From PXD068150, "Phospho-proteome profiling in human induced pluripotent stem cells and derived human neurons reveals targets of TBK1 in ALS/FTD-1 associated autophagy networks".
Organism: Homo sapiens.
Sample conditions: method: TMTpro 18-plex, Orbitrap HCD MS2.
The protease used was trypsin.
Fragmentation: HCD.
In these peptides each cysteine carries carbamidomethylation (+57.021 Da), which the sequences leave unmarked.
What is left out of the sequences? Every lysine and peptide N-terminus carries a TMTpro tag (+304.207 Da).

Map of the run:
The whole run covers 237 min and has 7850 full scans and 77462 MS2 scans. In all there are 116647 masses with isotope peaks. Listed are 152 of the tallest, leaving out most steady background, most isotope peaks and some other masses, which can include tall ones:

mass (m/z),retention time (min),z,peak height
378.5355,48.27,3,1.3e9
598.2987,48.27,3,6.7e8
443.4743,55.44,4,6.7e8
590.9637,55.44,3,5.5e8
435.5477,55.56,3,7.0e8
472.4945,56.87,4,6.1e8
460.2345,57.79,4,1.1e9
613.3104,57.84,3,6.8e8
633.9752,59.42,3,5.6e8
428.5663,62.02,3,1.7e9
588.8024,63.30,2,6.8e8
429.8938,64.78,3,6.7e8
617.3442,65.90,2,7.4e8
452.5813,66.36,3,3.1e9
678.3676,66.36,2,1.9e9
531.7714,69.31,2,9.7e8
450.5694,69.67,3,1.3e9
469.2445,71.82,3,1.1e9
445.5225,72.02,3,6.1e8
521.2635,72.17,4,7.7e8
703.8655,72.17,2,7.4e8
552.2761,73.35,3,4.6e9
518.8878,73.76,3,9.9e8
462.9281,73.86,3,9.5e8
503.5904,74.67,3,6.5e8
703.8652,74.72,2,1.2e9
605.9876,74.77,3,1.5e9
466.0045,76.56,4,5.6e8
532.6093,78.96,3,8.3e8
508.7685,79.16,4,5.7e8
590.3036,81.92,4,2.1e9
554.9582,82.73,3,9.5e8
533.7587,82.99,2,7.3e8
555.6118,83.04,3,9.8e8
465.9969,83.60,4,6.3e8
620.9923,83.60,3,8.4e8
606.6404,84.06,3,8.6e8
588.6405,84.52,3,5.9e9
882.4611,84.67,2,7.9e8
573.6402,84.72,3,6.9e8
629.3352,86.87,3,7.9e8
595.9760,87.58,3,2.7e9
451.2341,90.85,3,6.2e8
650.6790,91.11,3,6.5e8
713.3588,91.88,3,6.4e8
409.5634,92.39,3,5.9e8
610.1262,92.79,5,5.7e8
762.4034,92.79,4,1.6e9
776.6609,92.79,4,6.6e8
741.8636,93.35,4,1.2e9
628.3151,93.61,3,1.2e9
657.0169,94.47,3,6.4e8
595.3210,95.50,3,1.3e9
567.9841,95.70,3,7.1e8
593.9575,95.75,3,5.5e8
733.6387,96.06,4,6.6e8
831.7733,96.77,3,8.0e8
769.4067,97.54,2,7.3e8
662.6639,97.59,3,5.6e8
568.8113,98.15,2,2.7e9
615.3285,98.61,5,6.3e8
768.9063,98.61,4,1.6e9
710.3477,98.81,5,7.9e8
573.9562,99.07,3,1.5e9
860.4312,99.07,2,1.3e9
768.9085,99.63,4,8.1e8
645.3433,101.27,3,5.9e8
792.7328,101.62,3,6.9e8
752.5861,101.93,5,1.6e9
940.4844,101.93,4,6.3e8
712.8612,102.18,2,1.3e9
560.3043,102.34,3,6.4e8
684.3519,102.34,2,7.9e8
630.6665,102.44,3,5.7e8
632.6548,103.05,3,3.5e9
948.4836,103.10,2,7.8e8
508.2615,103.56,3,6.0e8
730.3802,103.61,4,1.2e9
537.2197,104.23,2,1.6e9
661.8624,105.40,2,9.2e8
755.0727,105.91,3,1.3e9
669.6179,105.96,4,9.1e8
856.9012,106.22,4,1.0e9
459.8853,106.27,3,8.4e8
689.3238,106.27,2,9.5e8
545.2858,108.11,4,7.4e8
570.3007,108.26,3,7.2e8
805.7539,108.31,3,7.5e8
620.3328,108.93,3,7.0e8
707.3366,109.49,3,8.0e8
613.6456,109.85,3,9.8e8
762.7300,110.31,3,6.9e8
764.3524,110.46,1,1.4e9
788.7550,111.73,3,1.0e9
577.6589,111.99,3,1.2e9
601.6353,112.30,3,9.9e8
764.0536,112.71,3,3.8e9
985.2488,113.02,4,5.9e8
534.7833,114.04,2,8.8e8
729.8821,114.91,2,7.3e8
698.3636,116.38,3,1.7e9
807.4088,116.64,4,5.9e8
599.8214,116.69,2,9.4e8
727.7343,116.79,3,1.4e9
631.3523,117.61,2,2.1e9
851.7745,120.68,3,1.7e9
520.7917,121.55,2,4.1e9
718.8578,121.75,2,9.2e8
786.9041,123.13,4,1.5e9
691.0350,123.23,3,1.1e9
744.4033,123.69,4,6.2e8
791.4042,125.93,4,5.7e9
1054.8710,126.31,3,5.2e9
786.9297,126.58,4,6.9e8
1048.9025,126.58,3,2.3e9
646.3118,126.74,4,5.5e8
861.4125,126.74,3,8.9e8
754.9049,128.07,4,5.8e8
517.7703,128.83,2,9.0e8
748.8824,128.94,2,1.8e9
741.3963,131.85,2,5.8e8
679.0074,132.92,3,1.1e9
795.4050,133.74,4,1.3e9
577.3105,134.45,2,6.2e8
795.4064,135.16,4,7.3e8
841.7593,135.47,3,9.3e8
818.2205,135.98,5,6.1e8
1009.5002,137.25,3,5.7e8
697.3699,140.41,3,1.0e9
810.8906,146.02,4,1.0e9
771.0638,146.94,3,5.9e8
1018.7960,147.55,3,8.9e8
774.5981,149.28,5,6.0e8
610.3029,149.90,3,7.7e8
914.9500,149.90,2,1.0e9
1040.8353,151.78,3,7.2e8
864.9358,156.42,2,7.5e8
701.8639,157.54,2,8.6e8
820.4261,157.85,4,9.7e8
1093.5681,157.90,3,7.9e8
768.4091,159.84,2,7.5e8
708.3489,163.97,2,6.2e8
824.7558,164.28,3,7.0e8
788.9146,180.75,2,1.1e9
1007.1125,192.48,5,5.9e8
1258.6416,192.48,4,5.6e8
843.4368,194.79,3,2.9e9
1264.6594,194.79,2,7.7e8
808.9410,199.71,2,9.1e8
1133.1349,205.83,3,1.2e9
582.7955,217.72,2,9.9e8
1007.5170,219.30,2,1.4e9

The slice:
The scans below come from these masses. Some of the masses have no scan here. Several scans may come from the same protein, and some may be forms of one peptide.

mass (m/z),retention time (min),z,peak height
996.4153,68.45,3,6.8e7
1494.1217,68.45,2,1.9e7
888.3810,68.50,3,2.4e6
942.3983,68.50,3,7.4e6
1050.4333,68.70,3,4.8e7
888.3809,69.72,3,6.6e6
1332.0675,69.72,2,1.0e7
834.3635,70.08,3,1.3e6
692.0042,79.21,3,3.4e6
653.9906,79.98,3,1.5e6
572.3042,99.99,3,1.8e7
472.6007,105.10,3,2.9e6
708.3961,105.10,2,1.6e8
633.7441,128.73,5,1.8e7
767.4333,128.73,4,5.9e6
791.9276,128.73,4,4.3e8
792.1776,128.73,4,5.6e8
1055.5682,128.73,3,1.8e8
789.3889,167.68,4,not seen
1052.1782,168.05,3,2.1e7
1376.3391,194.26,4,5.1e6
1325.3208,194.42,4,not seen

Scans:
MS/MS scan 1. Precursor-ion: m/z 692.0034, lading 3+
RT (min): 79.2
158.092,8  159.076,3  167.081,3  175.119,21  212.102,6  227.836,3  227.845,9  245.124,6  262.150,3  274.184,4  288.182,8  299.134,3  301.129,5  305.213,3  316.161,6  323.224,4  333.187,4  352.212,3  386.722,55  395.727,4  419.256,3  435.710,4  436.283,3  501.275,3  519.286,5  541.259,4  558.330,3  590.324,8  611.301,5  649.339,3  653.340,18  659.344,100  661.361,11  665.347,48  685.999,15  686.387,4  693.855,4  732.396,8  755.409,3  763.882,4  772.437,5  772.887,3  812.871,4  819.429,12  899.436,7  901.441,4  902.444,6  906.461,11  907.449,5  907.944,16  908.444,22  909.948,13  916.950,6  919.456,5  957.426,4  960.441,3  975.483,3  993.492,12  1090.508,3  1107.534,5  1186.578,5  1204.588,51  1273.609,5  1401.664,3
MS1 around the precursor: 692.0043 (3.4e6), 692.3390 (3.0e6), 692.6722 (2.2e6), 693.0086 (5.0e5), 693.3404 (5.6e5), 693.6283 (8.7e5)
Peptide: NRQS[Phospho]PNSSSAAASVASR, 99%
Fragment assignments: y1-NH3+ = 158.09 | internal SA = 159.08 | y1+ = 175.12 | internal PN = 212.10 | y2-NH3+ = 245.12 | y2+ = 262.15 | b2++ = 288.18 | internal PNS = 299.13 | intact tag = 305.21 | y3-NH3+ = 316.16 | y3+ = 333.19 | b3++ = 352.21 | b4-H3PO4++ = 386.72 | b1+ = 419.26 | b4++ = 435.71 | y5-H2O+ = 501.28 | y5+ = 519.29 | b6++ = 541.26 | b2-NH3+ = 558.33 | y6+ = 590.32 | parent-H3PO4+++ = 659.34 | y7+ = 661.36 | parent-H2O+++ = 686.00 | b3-NH3+ = 686.39 | b11-H3PO4++ = 693.86 | y8+ = 732.40 | b4-H3PO4+ = 772.44 | b13-H3PO4++ = 772.89 | b13-H2O++ = 812.87 | y9+ = 819.43 | y10+ = 906.46 | y11-H2O+ = 975.48 | y11+ = 993.49 | y12-NH3+ = 1090.51 | y12+ = 1107.53 | y13-H2O+ = 1186.58 | y13+ = 1204.59 | y14-H3PO4+ = 1273.61 | y15-H3PO4+ = 1401.66

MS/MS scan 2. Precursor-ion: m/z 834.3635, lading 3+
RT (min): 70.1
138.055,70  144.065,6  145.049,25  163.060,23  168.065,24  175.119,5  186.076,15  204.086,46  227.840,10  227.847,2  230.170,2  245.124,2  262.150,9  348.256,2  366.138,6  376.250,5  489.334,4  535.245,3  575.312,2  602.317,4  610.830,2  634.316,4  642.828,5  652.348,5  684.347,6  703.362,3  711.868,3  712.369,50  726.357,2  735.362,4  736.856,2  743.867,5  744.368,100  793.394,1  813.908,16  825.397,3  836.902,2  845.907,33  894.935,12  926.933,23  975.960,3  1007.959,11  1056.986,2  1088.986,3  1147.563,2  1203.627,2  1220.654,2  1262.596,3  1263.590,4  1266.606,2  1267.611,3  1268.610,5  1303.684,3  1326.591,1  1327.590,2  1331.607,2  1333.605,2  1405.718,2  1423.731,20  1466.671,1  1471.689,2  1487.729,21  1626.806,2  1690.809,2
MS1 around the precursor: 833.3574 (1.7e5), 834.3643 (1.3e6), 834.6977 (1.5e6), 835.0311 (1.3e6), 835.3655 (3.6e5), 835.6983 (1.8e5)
Peptide: ALM[Oxidation]N[Glycan:HexNAc2Hex5]GSESR, 90%
Fragment assignments: ox HexNAc fragment = 138.06 | ox HexNAc fragment = 144.07 | ox HexNAc-2H2O = 168.07 | y1+ = 175.12 | ox HexNAc-H2O = 186.08 | ox HexNAc = 204.09 | y2-NH3+ = 245.12 | y2+ = 262.15 | a1+ = 348.26 | ox HexHexNAc = 366.14 | b1+ = 376.25 | b2+ = 489.33 | y5+ = 535.25 | Y0++ = 642.83 | Y1++ = 744.37 | Y2++ = 845.91 | Y3++ = 926.93 | Y4++ = 1007.96 | Y5++ = 1088.99 | Y1+ = 1487.73 | Y2+ = 1690.81

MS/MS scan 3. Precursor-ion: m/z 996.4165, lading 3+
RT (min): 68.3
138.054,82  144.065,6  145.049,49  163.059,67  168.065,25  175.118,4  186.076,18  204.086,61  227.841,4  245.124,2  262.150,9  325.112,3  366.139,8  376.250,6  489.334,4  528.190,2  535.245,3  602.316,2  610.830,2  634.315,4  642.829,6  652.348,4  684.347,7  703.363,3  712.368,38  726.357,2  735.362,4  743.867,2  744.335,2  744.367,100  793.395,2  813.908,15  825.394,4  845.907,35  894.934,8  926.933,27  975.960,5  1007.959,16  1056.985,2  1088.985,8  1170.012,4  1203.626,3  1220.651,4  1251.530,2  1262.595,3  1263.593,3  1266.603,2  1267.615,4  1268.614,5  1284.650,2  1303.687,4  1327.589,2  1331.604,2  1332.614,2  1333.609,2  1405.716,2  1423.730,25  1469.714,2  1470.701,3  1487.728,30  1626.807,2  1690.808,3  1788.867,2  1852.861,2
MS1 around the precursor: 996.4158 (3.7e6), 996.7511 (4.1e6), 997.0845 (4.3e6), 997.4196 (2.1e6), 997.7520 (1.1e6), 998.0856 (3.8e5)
Peptide: ALM[Oxidation]N[Glycan:HexNAc2Hex8]GSESR, 90%
Fragment assignments: ox HexNAc fragment = 138.05 | ox HexNAc fragment = 144.07 | ox HexNAc-2H2O = 168.07 | y1+ = 175.12 | ox HexNAc-H2O = 186.08 | ox HexNAc = 204.09 | y2-NH3+ = 245.12 | y2+ = 262.15 | ox HexHexNAc = 366.14 | b1+ = 376.25 | b2+ = 489.33 | ox Hex2HexNAc = 528.19 | y5+ = 535.25 | Y0++ = 642.83 | Y1++ = 744.37 | Y2++ = 845.91 | Y3++ = 926.93 | Y4++ = 1007.96 | Y5++ = 1088.99 | Y0+ = 1284.65 | Y1+ = 1487.73 | Y2+ = 1690.81 | Y3+ = 1852.86

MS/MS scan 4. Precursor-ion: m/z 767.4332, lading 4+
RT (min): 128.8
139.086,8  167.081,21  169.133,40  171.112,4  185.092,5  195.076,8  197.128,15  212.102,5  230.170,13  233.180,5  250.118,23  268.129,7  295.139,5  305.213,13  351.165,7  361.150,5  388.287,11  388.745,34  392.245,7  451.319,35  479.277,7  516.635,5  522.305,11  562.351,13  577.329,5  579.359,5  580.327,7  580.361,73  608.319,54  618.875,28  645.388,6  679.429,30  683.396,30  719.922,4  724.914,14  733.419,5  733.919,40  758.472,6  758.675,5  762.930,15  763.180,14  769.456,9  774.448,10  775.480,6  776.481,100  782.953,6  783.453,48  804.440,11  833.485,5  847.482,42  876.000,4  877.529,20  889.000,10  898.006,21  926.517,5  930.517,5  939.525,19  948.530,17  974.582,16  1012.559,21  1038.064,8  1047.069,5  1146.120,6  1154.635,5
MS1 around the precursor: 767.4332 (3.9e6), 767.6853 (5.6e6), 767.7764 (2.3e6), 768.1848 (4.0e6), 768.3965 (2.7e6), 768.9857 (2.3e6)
Peptide: SSEPVKETVQTTQS[Dehydrated]PTPVEK, 90%
Fragment assignments: internal S[Dehydrated]P-CO = 139.09 | internal S[Dehydrated]P = 167.08 | internal PV-CO = 169.13 | internal PV = 197.13 | internal S[Dehydrated]PT-H2O = 250.12 | internal S[Dehydrated]PT = 268.13 | internal QS[Dehydrated]P = 295.14 | intact tag = 305.21 | y4++ = 388.75 | b1+ = 392.25 | y1+ = 451.32 | b2+ = 479.28 | y7++ = 522.31 | y2-H2O+ = 562.35 | y8-H2O++ = 577.33 | a3+ = 580.33 | y2+ = 580.36 | b3+ = 608.32 | b6++ = 618.88 | y3+ = 679.43 | b7++ = 683.40 | b8-H2O++ = 724.91 | b8++ = 733.92 | y4-H2O+ = 758.47 | parent-H2O++++ = 762.93 | parent-NH3++++ = 763.18 | b9-H2O++ = 774.45 | y4+ = 776.48 | b9++ = 783.45 | b5+ = 804.44 | b10++ = 847.48 | y5+ = 877.53 | b11-H2O++ = 889.00 | b11++ = 898.01 | b12-H2O++ = 939.53 | b12++ = 948.53 | y6+ = 974.58 | b13++ = 1012.56 | b14-H2O++ = 1038.06 | b14++ = 1047.07 | b16++ = 1146.12 | y8-NH3+ = 1154.64

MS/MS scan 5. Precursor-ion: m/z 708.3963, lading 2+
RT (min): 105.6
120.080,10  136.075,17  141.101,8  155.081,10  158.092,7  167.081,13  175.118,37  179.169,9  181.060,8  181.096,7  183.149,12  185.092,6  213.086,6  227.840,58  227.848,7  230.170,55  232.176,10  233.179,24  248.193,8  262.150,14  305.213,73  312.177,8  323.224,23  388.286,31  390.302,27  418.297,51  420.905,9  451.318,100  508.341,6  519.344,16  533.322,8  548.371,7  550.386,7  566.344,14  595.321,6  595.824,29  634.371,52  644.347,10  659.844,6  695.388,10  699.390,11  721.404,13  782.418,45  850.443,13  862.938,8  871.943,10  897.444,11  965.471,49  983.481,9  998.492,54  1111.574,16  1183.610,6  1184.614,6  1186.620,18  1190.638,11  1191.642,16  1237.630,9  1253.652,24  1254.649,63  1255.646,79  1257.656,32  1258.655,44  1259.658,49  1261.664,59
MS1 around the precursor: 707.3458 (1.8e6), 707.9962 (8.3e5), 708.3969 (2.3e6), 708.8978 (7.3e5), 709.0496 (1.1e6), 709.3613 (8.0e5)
Peptide: ITDSEDK, 99%
Fragment assignments: intact tag = 305.21 | a1+ = 390.30 | b1+ = 418.30 | y1+ = 451.32 | b2+ = 519.34 | y2+ = 566.34 | b3+ = 634.37 | y3+ = 695.39 | parent-H2O++ = 699.39 | b4+ = 721.40 | y4+ = 782.42 | b5+ = 850.44 | y5+ = 897.44 | b6+ = 965.47 | y6+ = 998.49

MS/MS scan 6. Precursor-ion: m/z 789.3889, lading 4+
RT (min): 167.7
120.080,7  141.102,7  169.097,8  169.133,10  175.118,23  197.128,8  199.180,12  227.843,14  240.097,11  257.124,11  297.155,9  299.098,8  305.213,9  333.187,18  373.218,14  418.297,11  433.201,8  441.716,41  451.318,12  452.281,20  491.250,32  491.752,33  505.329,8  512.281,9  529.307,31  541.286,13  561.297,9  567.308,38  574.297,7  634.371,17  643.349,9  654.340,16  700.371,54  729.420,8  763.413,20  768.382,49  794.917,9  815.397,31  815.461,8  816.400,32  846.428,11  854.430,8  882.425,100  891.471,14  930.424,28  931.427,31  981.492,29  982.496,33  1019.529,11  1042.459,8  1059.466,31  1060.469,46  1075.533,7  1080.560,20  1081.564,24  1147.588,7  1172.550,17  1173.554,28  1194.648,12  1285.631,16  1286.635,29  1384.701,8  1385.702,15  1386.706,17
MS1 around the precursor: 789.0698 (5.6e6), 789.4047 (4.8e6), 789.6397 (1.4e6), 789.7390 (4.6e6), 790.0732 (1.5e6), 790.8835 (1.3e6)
Peptide: ISEEQQQLQQALAPAQAS[Phospho]SNSSTPTR, 40% / ISEEQQQLQQALAPAQASS[Phospho]NSSTPTR, 25% / ISEEQQQLQQALAPAQASSNS[Phospho]STPTR, 20%
Fragment assignments under the best match: y1+ = 175.12 | intact tag = 305.21 | y3+ = 373.22 | b1+ = 418.30 | b2+ = 505.33 | y5+ = 561.30 | b3+ = 634.37 | b4+ = 763.41 | b5+ = 891.47 | b6+ = 1019.53 | b7+ = 1147.59

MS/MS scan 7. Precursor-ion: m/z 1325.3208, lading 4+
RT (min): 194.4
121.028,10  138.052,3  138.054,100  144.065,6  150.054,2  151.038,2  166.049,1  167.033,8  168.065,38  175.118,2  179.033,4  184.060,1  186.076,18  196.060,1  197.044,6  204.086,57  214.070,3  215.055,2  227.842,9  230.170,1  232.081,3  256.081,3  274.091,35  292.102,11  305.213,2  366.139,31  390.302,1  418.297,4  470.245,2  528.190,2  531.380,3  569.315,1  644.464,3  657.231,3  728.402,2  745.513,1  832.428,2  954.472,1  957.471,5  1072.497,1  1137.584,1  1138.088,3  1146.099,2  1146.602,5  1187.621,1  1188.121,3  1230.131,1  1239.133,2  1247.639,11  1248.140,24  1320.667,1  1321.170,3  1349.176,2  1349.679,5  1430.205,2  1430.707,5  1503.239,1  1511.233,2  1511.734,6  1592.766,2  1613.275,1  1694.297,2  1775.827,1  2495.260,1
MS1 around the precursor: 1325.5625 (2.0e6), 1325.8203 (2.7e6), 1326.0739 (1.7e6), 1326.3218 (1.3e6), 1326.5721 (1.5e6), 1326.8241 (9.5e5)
Peptide: ILLTCSLN[Glycan:HexNAc5Hex6Fuc1NeuAc3]DSATEVTGHR, 90%
Fragment assignments: ox HexNAc fragment = 138.05 | ox HexNAc fragment = 144.07 | ox HexNAc-2H2O = 168.07 | y1+ = 175.12 | ox HexNAc-H2O = 186.08 | ox HexNAc = 204.09 | ox NeuAc-H2O = 274.09 | ox NeuAc = 292.10 | intact tag = 305.21 | ox HexHexNAc = 366.14 | a1+ = 390.30 | b1+ = 418.30 | y4+ = 470.25 | ox Hex2HexNAc = 528.19 | b2+ = 531.38 | y5+ = 569.32 | b3+ = 644.46 | ox HexHexNAcNeuAc = 657.23 | b4+ = 745.51 | y9+ = 957.47 | y10+ = 1072.50 | Y0++ = 1146.10 | Y0++ isotope = 1146.60 | Y1++ = 1247.64 | Y1++ isotope = 1248.14 | Y1+Fuc++ = 1320.67 | Y1+Fuc++ isotope = 1321.17 | Y2++ = 1349.18 | Y2++ isotope = 1349.68 | Y3++ = 1430.21 | Y3++ isotope = 1430.71 | Y4++ = 1511.23 | Y4++ isotope = 1511.73

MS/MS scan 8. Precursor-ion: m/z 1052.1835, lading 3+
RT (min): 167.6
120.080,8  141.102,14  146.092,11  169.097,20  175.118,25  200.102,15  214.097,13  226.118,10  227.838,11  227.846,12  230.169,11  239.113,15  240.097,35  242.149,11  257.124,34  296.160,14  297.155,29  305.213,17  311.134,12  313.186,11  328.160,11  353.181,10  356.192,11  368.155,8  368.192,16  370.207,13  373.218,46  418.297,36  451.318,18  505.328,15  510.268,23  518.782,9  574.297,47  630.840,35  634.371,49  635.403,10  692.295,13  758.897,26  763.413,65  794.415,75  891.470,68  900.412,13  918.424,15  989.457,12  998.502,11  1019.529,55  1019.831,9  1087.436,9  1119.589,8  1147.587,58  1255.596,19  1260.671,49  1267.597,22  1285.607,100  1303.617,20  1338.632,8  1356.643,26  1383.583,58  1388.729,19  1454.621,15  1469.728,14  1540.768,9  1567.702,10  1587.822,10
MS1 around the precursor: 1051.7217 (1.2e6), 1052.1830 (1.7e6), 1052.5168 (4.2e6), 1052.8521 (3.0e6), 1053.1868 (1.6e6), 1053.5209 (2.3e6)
Peptide: ISEEQQQLQQALAPAQASSNSST[Phospho]PTR, 35% / ISEEQQQLQQALAPAQASSNS[Phospho]STPTR, 20% / ISEEQQQLQQALAPAQASS[Phospho]NSSTPTR, 15% / ISEEQQQLQQALAPAQASSNSS[Phospho]TPTR, 15%
Fragment assignments under the best match: internal AP-CO = 141.10 | internal AP = 169.10 | y1+ = 175.12 | internal QA = 200.10 | internal QL = 242.15 | internal QQ = 257.12 | internal PAQ = 297.16 | intact tag = 305.21 | internal QAL = 313.19 | internal QQA = 328.16 | y3-NH3+ = 356.19 | internal APAQ = 368.19 | internal QQL = 370.21 | y3+ = 373.22 | b1+ = 418.30 | b2+ = 505.33 | b3+ = 634.37 | y13++ = 692.30 | b4+ = 763.41 | b5+ = 891.47 | y9-H3PO4+ = 918.42 | y10-H3PO4+ = 989.46 | b6+ = 1019.53 | y10+ = 1087.44 | a7+ = 1119.59 | b7+ = 1147.59 | b8+ = 1260.67 | y13-H3PO4+ = 1285.61 | y14-H3PO4+ = 1356.64 | y13+ = 1383.58 | b9+ = 1388.73 | y14+ = 1454.62 | y15-H3PO4+ = 1469.73 | y16-H3PO4+ = 1540.77 | y15+ = 1567.70 | b11+ = 1587.82

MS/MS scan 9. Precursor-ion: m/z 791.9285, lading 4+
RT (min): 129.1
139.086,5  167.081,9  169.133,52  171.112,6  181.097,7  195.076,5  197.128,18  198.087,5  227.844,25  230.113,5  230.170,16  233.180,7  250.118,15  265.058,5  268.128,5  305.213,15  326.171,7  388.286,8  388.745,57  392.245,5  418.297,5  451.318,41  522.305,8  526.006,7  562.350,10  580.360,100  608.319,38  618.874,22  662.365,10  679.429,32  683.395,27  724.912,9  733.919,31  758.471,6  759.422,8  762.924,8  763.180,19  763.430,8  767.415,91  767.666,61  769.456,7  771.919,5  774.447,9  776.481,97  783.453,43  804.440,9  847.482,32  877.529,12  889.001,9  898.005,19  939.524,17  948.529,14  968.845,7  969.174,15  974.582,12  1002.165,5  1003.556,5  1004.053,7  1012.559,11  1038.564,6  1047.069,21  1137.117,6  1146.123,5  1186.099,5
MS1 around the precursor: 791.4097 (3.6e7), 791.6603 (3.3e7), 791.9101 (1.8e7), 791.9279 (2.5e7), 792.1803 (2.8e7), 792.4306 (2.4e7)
Against scan 4, this peptide measures about 97.98 Da heavier. The peaks in common include scan 4's b13++, y1+, y2+, y3+, y4+, y4++, y5+ and y6+.
Peptide: SSEPVKETVQTTQS[Phospho]PTPVEK, 98%
Fragment assignments: internal PV-CO = 169.13 | internal PV = 197.13 | internal QT = 230.11 | internal S[Phospho]P = 265.06 | intact tag = 305.21 | internal EPV = 326.17 | y4++ = 388.75 | b1+ = 392.25 | y1+ = 451.32 | y7-H3PO4++ = 522.31 | y2-H2O+ = 562.35 | y2+ = 580.36 | b3+ = 608.32 | b6++ = 618.87 | y3+ = 679.43 | b7++ = 683.40 | b8-H2O++ = 724.91 | b8++ = 733.92 | y4-H2O+ = 758.47 | b9-H2O++ = 774.45 | y4+ = 776.48 | b9++ = 783.45 | b5+ = 804.44 | b10++ = 847.48 | y5+ = 877.53 | b11-H2O++ = 889.00 | b11++ = 898.01 | b12-H2O++ = 939.52 | b12++ = 948.53 | y6+ = 974.58 | b13-H2O++ = 1003.56 | b13-NH3++ = 1004.05 | b13++ = 1012.56 | b14-H3PO4++ = 1047.07 | b16-H3PO4++ = 1146.12 | b16-H2O++ = 1186.10

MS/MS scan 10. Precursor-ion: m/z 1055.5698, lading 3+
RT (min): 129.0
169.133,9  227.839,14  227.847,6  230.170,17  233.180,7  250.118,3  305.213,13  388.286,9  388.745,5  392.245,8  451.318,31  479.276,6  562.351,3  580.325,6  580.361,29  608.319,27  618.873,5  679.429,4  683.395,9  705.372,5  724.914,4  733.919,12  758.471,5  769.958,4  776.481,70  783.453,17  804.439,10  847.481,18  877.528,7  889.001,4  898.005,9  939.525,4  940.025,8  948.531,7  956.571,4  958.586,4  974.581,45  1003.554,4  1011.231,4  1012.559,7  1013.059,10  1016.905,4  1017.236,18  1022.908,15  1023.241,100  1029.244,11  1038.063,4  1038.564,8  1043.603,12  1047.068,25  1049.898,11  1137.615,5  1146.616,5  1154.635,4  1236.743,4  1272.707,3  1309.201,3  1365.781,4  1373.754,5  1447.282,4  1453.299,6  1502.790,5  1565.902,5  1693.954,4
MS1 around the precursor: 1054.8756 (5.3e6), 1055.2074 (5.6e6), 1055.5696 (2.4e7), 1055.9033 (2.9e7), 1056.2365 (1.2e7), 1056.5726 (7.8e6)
Same neutral mass as scan 9, in a different charge state and at about the same time. Recurring here: scan 9's b13++, y1+, y2+, y3+, y4+, y4++, y5+ and y6+.
Peptide: SSEPVKETVQTTQS[Phospho]PTPVEK, 98%
Fragment assignments: intact tag = 305.21 | y4++ = 388.75 | b1+ = 392.25 | y1+ = 451.32 | b2+ = 479.28 | y2-H2O+ = 562.35 | a3+ = 580.33 | y2+ = 580.36 | b3+ = 608.32 | b6++ = 618.87 | y3+ = 679.43 | b7++ = 683.40 | b4+ = 705.37 | b8-H2O++ = 724.91 | b8++ = 733.92 | y4-H2O+ = 758.47 | y4+ = 776.48 | b9++ = 783.45 | b5+ = 804.44 | b10++ = 847.48 | y5+ = 877.53 | b11-H2O++ = 889.00 | b11++ = 898.01 | b12-H2O++ = 939.53 | b12-H2O++ isotope = 940.03 | b12++ = 948.53 | y6-H2O+ = 956.57 | internal PVKETV = 958.59 | y6+ = 974.58 | b13-H2O++ = 1003.55 | b13++ = 1012.56 | b13++ isotope = 1013.06 | parent-H3PO4+++ = 1022.91 | y7-H3PO4+ = 1043.60 | b14-H3PO4++ = 1047.07 | parent-NH3+++ = 1049.90 | b6+ = 1236.74 | y9-H3PO4+ = 1272.71 | b7+ = 1365.78 | y10-H3PO4+ = 1373.75 | b9+ = 1565.90 | b10+ = 1693.95

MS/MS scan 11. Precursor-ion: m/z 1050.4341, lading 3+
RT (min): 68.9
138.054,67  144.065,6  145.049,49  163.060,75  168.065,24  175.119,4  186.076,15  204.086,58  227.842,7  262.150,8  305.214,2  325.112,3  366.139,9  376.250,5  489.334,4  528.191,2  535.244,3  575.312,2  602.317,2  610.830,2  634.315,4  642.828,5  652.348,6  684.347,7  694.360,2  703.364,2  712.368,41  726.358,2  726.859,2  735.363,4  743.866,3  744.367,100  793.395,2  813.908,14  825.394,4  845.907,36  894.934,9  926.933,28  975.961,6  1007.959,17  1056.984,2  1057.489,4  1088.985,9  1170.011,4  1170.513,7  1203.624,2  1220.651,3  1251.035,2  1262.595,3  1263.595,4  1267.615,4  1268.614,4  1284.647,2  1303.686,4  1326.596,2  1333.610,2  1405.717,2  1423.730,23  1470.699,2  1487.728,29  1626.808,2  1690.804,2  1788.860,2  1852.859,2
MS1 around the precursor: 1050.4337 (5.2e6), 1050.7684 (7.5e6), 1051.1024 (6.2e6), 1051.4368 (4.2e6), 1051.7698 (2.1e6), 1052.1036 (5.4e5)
Peptide: ALM[Oxidation]N[Glycan:HexNAc2Hex9]GSESR, 90%
Fragment assignments: ox HexNAc fragment = 138.05 | ox HexNAc fragment = 144.07 | ox HexNAc-2H2O = 168.07 | y1+ = 175.12 | ox HexNAc-H2O = 186.08 | ox HexNAc = 204.09 | y2+ = 262.15 | intact tag = 305.21 | ox HexHexNAc = 366.14 | b1+ = 376.25 | b2+ = 489.33 | ox Hex2HexNAc = 528.19 | y5+ = 535.24 | Y0++ = 642.83 | Y1++ = 744.37 | Y2++ = 845.91 | Y3++ = 926.93 | Y4++ = 1007.96 | Y5++ = 1088.99 | Y0+ = 1284.65 | Y1+ = 1487.73 | Y2+ = 1690.80 | Y3+ = 1852.86

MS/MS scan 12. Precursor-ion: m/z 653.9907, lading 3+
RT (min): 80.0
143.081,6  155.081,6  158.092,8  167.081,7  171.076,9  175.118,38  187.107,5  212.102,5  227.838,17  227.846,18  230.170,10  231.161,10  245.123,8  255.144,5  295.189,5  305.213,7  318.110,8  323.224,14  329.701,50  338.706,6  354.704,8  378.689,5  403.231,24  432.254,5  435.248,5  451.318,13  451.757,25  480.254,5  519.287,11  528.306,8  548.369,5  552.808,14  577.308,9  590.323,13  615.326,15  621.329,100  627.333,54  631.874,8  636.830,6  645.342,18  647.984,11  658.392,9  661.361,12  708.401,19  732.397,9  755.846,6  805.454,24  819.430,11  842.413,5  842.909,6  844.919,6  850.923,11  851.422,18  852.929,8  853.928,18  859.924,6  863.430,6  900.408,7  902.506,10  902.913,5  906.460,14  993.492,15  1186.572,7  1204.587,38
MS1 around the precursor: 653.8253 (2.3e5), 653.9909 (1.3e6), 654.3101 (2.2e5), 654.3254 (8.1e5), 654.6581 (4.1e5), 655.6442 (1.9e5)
Relative to scan 1, this peptide measures about 114.04 Da lighter. Recurring here: scan 1's y5+, y6+, y7+, y8+, y9+, y10+, y11+ and y13+. Moved by the same mass, divided by the ion's charge: scan 1's b2++ to 231.16 (b1++ here), b3++ to 295.19 (b2++ here), b4++ to 378.69 (b3++ here).
Peptide: RQS[Phospho]PNSSSAAASVASR, 99%
Fragment assignments: internal AA = 143.08 | y1-NH3+ = 158.09 | y1+ = 175.12 | internal SV = 187.11 | internal PN = 212.10 | b1++ = 231.16 | y2-NH3+ = 245.12 | b2++ = 295.19 | intact tag = 305.21 | b3-H3PO4++ = 329.70 | b3++ = 378.69 | y4+ = 432.25 | b5-H3PO4++ = 435.25 | y5+ = 519.29 | y6+ = 590.32 | parent-H3PO4+++ = 621.33 | b10-H3PO4++ = 636.83 | parent-H2O+++ = 647.98 | b3-H3PO4+ = 658.39 | y7+ = 661.36 | y8+ = 732.40 | b12-H2O++ = 755.85 | y9+ = 819.43 | y10+ = 906.46 | y11+ = 993.49 | y13-H2O+ = 1186.57 | y13+ = 1204.59

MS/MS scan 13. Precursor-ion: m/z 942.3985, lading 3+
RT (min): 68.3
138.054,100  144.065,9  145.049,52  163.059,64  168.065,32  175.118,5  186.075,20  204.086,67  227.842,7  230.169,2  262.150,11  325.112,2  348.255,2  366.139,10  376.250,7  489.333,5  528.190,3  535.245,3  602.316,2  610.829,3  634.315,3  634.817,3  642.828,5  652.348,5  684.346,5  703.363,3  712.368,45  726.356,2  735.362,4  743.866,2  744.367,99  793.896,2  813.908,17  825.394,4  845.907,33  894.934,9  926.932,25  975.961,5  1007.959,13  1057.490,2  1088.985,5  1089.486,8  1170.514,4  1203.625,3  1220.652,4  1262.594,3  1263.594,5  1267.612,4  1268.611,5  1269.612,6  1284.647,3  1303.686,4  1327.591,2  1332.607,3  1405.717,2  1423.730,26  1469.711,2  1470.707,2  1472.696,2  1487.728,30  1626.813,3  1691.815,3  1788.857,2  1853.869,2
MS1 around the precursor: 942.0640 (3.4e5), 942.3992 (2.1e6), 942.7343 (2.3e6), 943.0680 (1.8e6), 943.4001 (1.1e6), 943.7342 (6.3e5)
Peptide: ALM[Oxidation]N[Glycan:HexNAc2Hex7]GSESR, 90%
Fragment assignments: ox HexNAc fragment = 138.05 | ox HexNAc fragment = 144.07 | ox HexNAc-2H2O = 168.07 | y1+ = 175.12 | ox HexNAc-H2O = 186.08 | ox HexNAc = 204.09 | y2+ = 262.15 | a1+ = 348.26 | ox HexHexNAc = 366.14 | b1+ = 376.25 | b2+ = 489.33 | ox Hex2HexNAc = 528.19 | y5+ = 535.25 | Y0++ = 642.83 | Y1++ = 744.37 | Y2++ = 845.91 | Y3++ = 926.93 | Y4++ = 1007.96 | Y5++ = 1088.99 | Y5++ isotope = 1089.49 | Y0+ = 1284.65 | Y1+ = 1487.73

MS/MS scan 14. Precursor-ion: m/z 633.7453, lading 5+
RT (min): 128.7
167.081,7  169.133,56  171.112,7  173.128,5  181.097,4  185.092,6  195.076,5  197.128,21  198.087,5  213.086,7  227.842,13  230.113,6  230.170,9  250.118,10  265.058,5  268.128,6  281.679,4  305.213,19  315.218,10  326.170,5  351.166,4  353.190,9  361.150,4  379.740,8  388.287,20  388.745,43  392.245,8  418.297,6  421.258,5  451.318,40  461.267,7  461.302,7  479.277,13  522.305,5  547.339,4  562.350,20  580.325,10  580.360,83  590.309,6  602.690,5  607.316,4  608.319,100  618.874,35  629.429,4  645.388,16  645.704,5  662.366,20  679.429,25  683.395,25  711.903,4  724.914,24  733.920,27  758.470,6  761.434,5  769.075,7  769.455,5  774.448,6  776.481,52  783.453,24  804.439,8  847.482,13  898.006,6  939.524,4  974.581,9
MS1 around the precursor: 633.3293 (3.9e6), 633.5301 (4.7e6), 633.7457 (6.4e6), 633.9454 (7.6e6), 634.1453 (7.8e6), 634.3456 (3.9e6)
Same neutral mass as scan 10, at another charge and at about the same time. Recurring here: scan 10's b10++, b11++, y1+, y2+, y3+, y4+, y4++ and y6+.
Peptide: SSEPVKETVQTTQS[Phospho]PTPVEK, 90% / SSEPVKETVQTT[Phospho]QSPTPVEK, 5%
Fragment assignments under the best match: internal PV-CO = 169.13 | internal PV = 197.13 | internal QT = 230.11 | internal S[Phospho]P = 265.06 | y2-H2O++ = 281.68 | intact tag = 305.21 | internal EPV = 326.17 | y4-H2O++ = 379.74 | y4++ = 388.75 | b1+ = 392.25 | y1+ = 451.32 | b2-H2O+ = 461.27 | b2+ = 479.28 | y7-H3PO4++ = 522.31 | y2-H2O+ = 562.35 | a3+ = 580.33 | y2+ = 580.36 | b3-H2O+ = 590.31 | b3+ = 608.32 | b6++ = 618.87 | internal PVK = 629.43 | y3+ = 679.43 | b7++ = 683.40 | b8-H2O++ = 724.91 | b8++ = 733.92 | y4-H2O+ = 758.47 | b9-H2O++ = 774.45 | y4+ = 776.48 | b9++ = 783.45 | b5+ = 804.44 | b10++ = 847.48 | b11++ = 898.01 | b12-H2O++ = 939.52 | y6+ = 974.58

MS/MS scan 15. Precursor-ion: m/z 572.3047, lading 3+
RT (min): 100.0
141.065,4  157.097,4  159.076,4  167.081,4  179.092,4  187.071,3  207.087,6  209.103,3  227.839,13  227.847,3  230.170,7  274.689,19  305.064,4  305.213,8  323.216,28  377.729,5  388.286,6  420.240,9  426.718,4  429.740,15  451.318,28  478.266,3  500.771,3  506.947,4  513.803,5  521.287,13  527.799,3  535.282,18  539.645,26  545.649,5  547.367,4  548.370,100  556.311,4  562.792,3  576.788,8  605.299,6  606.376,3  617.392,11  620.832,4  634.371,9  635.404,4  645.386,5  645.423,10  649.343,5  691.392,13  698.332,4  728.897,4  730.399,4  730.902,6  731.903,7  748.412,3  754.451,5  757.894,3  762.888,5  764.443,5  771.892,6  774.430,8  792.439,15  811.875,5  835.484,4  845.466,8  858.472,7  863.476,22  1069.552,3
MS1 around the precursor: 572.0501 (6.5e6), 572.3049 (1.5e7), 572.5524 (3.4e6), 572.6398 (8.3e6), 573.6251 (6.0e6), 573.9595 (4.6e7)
Peptide: DTLGTAHS[Phospho]PK, 99%
Fragment assignments: internal GT-H2O = 141.07 | internal GT = 159.08 | internal AH = 209.10 | y2++ = 274.69 | internal HS[Phospho] = 305.06 | intact tag = 305.21 | y4-H3PO4++ = 377.73 | b1+ = 420.24 | y4++ = 426.72 | y1+ = 451.32 | b7++ = 500.77 | b2+ = 521.29 | b8-H3PO4++ = 535.28 | parent-H3PO4+++ = 539.65 | y2+ = 548.37 | a3+ = 606.38 | y3-H3PO4+ = 617.39 | b3+ = 634.37 | b4+ = 691.39 | y4-H3PO4+ = 754.45 | a5+ = 764.44 | b5-H2O+ = 774.43 | b5+ = 792.44 | a6+ = 835.48 | b6-H2O+ = 845.47 | b6+ = 863.48 | b8-H3PO4+ = 1069.55

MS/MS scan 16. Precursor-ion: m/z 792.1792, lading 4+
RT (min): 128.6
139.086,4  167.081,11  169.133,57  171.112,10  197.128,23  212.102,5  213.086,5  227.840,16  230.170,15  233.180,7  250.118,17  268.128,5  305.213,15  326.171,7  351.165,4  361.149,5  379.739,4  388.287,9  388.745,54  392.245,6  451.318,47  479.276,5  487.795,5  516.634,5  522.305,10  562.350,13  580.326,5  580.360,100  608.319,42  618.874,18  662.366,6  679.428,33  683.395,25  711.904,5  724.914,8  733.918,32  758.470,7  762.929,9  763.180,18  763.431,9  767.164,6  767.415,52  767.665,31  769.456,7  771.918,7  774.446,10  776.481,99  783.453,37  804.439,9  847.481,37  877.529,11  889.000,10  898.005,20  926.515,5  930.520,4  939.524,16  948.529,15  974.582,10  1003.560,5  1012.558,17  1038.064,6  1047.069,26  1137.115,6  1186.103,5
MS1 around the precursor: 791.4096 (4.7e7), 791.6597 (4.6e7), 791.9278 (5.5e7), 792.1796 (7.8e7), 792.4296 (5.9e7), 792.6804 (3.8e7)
Peptide: SSEPVKETVQTTQS[Phospho]PTPVEK with an M+1 precursor, 98%
Fragment assignments: internal PV-CO = 169.13 | internal PV = 197.13 | intact tag = 305.21 | internal EPV = 326.17 | y4-H2O++ = 379.74 | y4++ = 388.75 | b1+ = 392.25 | y1+ = 451.32 | b2+ = 479.28 | y6++ = 487.80 | y7-H3PO4++ = 522.31 | y2-H2O+ = 562.35 | a3+ = 580.33 | y2+ = 580.36 | b3+ = 608.32 | b6++ = 618.87 | y3+ = 679.43 | b7++ = 683.40 | b8-H2O++ = 724.91 | b8++ = 733.92 | y4-H2O+ = 758.47 | b9-H2O++ = 774.45 | y4+ = 776.48 | b9++ = 783.45 | b5+ = 804.44 | b10++ = 847.48 | y5+ = 877.53 | b11-H2O++ = 889.00 | b11++ = 898.01 | b12-H2O++ = 939.52 | b12++ = 948.53 | y6+ = 974.58 | b13-H2O++ = 1003.56 | b13++ = 1012.56 | b14-H3PO4++ = 1047.07 | b16-H2O++ = 1186.10

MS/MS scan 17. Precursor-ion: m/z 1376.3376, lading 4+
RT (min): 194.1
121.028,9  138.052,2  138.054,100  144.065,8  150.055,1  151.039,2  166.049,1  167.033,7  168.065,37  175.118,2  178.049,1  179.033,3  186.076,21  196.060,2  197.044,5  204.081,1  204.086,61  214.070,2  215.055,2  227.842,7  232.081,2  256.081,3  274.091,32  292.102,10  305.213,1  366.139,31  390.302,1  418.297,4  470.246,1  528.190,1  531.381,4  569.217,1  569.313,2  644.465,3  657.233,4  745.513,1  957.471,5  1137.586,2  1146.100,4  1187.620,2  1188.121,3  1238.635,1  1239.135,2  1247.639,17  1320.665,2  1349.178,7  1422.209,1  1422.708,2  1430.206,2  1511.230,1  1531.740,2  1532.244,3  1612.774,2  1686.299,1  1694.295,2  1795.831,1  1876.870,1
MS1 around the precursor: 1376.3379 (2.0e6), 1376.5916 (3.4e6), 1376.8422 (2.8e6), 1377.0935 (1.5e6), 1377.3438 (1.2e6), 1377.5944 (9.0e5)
Peptide: ILLTCSLN[Glycan:HexNAc6Hex6Fuc1NeuAc3]DSATEVTGHR with an M+1 precursor, 90%
Fragment assignments: ox HexNAc fragment = 138.05 | ox HexNAc fragment = 144.07 | ox HexNAc-2H2O = 168.07 | y1+ = 175.12 | ox HexNAc-H2O = 186.08 | ox HexNAc = 204.09 | ox NeuAc-H2O = 274.09 | ox NeuAc = 292.10 | intact tag = 305.21 | ox HexHexNAc = 366.14 | a1+ = 390.30 | b1+ = 418.30 | y4+ = 470.25 | ox Hex2HexNAc = 528.19 | b2+ = 531.38 | y5+ = 569.31 | b3+ = 644.47 | ox HexHexNAcNeuAc = 657.23 | b4+ = 745.51 | y9+ = 957.47 | Y0++ = 1146.10 | Y1++ = 1247.64 | Y1+Fuc++ = 1320.67 | Y2++ = 1349.18 | Y2+Fuc++ = 1422.21 | Y2+Fuc++ isotope = 1422.71 | Y3++ = 1430.21 | Y4++ = 1511.23

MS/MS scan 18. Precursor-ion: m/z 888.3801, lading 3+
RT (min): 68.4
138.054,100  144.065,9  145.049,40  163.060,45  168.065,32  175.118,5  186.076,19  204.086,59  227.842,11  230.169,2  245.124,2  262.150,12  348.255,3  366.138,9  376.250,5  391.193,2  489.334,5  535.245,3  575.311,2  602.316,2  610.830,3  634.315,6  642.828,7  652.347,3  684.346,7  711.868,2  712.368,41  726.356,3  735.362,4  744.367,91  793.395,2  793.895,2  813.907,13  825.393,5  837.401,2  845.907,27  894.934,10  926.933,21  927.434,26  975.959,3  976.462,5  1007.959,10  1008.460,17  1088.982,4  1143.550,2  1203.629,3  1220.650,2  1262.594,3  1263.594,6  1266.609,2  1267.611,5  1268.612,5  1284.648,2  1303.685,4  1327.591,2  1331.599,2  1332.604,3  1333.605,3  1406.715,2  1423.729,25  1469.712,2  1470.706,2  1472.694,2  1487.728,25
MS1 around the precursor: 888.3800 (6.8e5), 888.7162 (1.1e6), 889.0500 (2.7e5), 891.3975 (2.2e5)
Peptide: ALM[Oxidation]N[Glycan:HexNAc2Hex6]GSESR, 90%
Fragment assignments: ox HexNAc fragment = 138.05 | ox HexNAc fragment = 144.07 | ox HexNAc-2H2O = 168.07 | y1+ = 175.12 | ox HexNAc-H2O = 186.08 | ox HexNAc = 204.09 | y2-NH3+ = 245.12 | y2+ = 262.15 | a1+ = 348.26 | ox HexHexNAc = 366.14 | b1+ = 376.25 | y3+ = 391.19 | b2+ = 489.33 | y5+ = 535.25 | Y0++ = 642.83 | Y1++ = 744.37 | Y2++ = 845.91 | Y3++ = 926.93 | Y3++ isotope = 927.43 | Y4++ = 1007.96 | Y4++ isotope = 1008.46 | Y5++ = 1088.98 | Y0+ = 1284.65 | Y1+ = 1487.73

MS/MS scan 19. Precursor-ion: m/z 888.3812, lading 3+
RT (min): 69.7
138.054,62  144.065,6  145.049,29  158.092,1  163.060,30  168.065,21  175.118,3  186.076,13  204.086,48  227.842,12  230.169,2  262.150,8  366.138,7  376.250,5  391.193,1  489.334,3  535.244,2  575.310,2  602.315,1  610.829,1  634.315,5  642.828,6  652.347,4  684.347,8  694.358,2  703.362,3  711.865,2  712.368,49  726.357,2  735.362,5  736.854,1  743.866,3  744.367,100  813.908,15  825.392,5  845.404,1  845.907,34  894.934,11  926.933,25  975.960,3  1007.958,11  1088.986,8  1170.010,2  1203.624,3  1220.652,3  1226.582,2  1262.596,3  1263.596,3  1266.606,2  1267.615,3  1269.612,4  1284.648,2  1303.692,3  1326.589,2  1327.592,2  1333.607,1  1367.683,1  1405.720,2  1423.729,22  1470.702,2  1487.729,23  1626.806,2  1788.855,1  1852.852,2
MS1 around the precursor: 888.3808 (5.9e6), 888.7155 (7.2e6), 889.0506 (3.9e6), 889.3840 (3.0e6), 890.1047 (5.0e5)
Peptide: ALM[Oxidation]N[Glycan:HexNAc2Hex6]GSESR, 90%
Fragment assignments: ox HexNAc fragment = 138.05 | ox HexNAc fragment = 144.07 | y1-NH3+ = 158.09 | ox HexNAc-2H2O = 168.07 | y1+ = 175.12 | ox HexNAc-H2O = 186.08 | ox HexNAc = 204.09 | y2+ = 262.15 | ox HexHexNAc = 366.14 | b1+ = 376.25 | y3+ = 391.19 | b2+ = 489.33 | y5+ = 535.24 | Y0++ = 642.83 | Y1++ = 744.37 | y8-CH4SO+ = 845.40 | Y2++ = 845.91 | Y3++ = 926.93 | Y4++ = 1007.96 | Y5++ = 1088.99 | Y0+ = 1284.65 | Y1+ = 1487.73 | Y3+ = 1852.85

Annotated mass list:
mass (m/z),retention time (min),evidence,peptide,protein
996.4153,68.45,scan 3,ALM[Oxidation]N[Glycan:HexNAc2Hex8]GSESR,BSG
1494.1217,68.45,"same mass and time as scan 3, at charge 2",ALM[Oxidation]N[Glycan:HexNAc2Hex8]GSESR,BSG
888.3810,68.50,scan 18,ALM[Oxidation]N[Glycan:HexNAc2Hex6]GSESR,BSG
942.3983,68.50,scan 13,ALM[Oxidation]N[Glycan:HexNAc2Hex7]GSESR,BSG
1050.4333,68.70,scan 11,ALM[Oxidation]N[Glycan:HexNAc2Hex9]GSESR,BSG
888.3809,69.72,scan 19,ALM[Oxidation]N[Glycan:HexNAc2Hex6]GSESR,BSG
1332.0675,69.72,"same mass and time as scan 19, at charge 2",ALM[Oxidation]N[Glycan:HexNAc2Hex6]GSESR,BSG
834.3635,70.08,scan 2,ALM[Oxidation]N[Glycan:HexNAc2Hex5]GSESR,BSG
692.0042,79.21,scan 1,NRQS[Phospho]PNSSSAAASVASR,IRF2BPL
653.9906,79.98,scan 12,RQS[Phospho]PNSSSAAASVASR,IRF2BPL
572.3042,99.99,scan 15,DTLGTAHS[Phospho]PK,IRF2BPL
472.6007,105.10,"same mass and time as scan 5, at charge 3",ITDSEDK,BSG
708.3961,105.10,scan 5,ITDSEDK,BSG
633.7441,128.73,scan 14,SSEPVKETVQTTQS[Phospho]PTPVEK (site uncertain),SCAF8
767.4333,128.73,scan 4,SSEPVKETVQTTQS[Dehydrated]PTPVEK,SCAF8
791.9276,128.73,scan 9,SSEPVKETVQTTQS[Phospho]PTPVEK,SCAF8
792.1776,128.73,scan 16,SSEPVKETVQTTQS[Phospho]PTPVEK with an M+1 precursor,SCAF8
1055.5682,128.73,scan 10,SSEPVKETVQTTQS[Phospho]PTPVEK,SCAF8
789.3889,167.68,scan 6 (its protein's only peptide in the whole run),ISEEQQQLQQALAPAQAS[Phospho]SNSSTPTR (site uncertain),GOLGA4 (rests on one peptide)
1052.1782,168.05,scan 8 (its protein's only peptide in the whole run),ISEEQQQLQQALAPAQASSNSST[Phospho]PTR (site uncertain),GOLGA4 (rests on one peptide)
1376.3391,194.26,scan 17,ILLTCSLN[Glycan:HexNAc6Hex6Fuc1NeuAc3]DSATEVTGHR with an M+1 precursor,BSG
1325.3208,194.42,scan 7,ILLTCSLN[Glycan:HexNAc5Hex6Fuc1NeuAc3]DSATEVTGHR,BSG

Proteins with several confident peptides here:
- Scans 1, 12 and 15: 3 peptides of Probable E3 ubiquitin-protein ligase IRF2BPL (IRF2BPL, Q9H1B7). These scans cover residues 212-228 and 632-641 of its 796 residues.
- Scans 2, 3, 5, 7, 11, 13, 17, 18 and 19: 3 peptides of Basigin (BSG, P35613). These scans cover residues 153-170 and 258-273 of its 385 residues.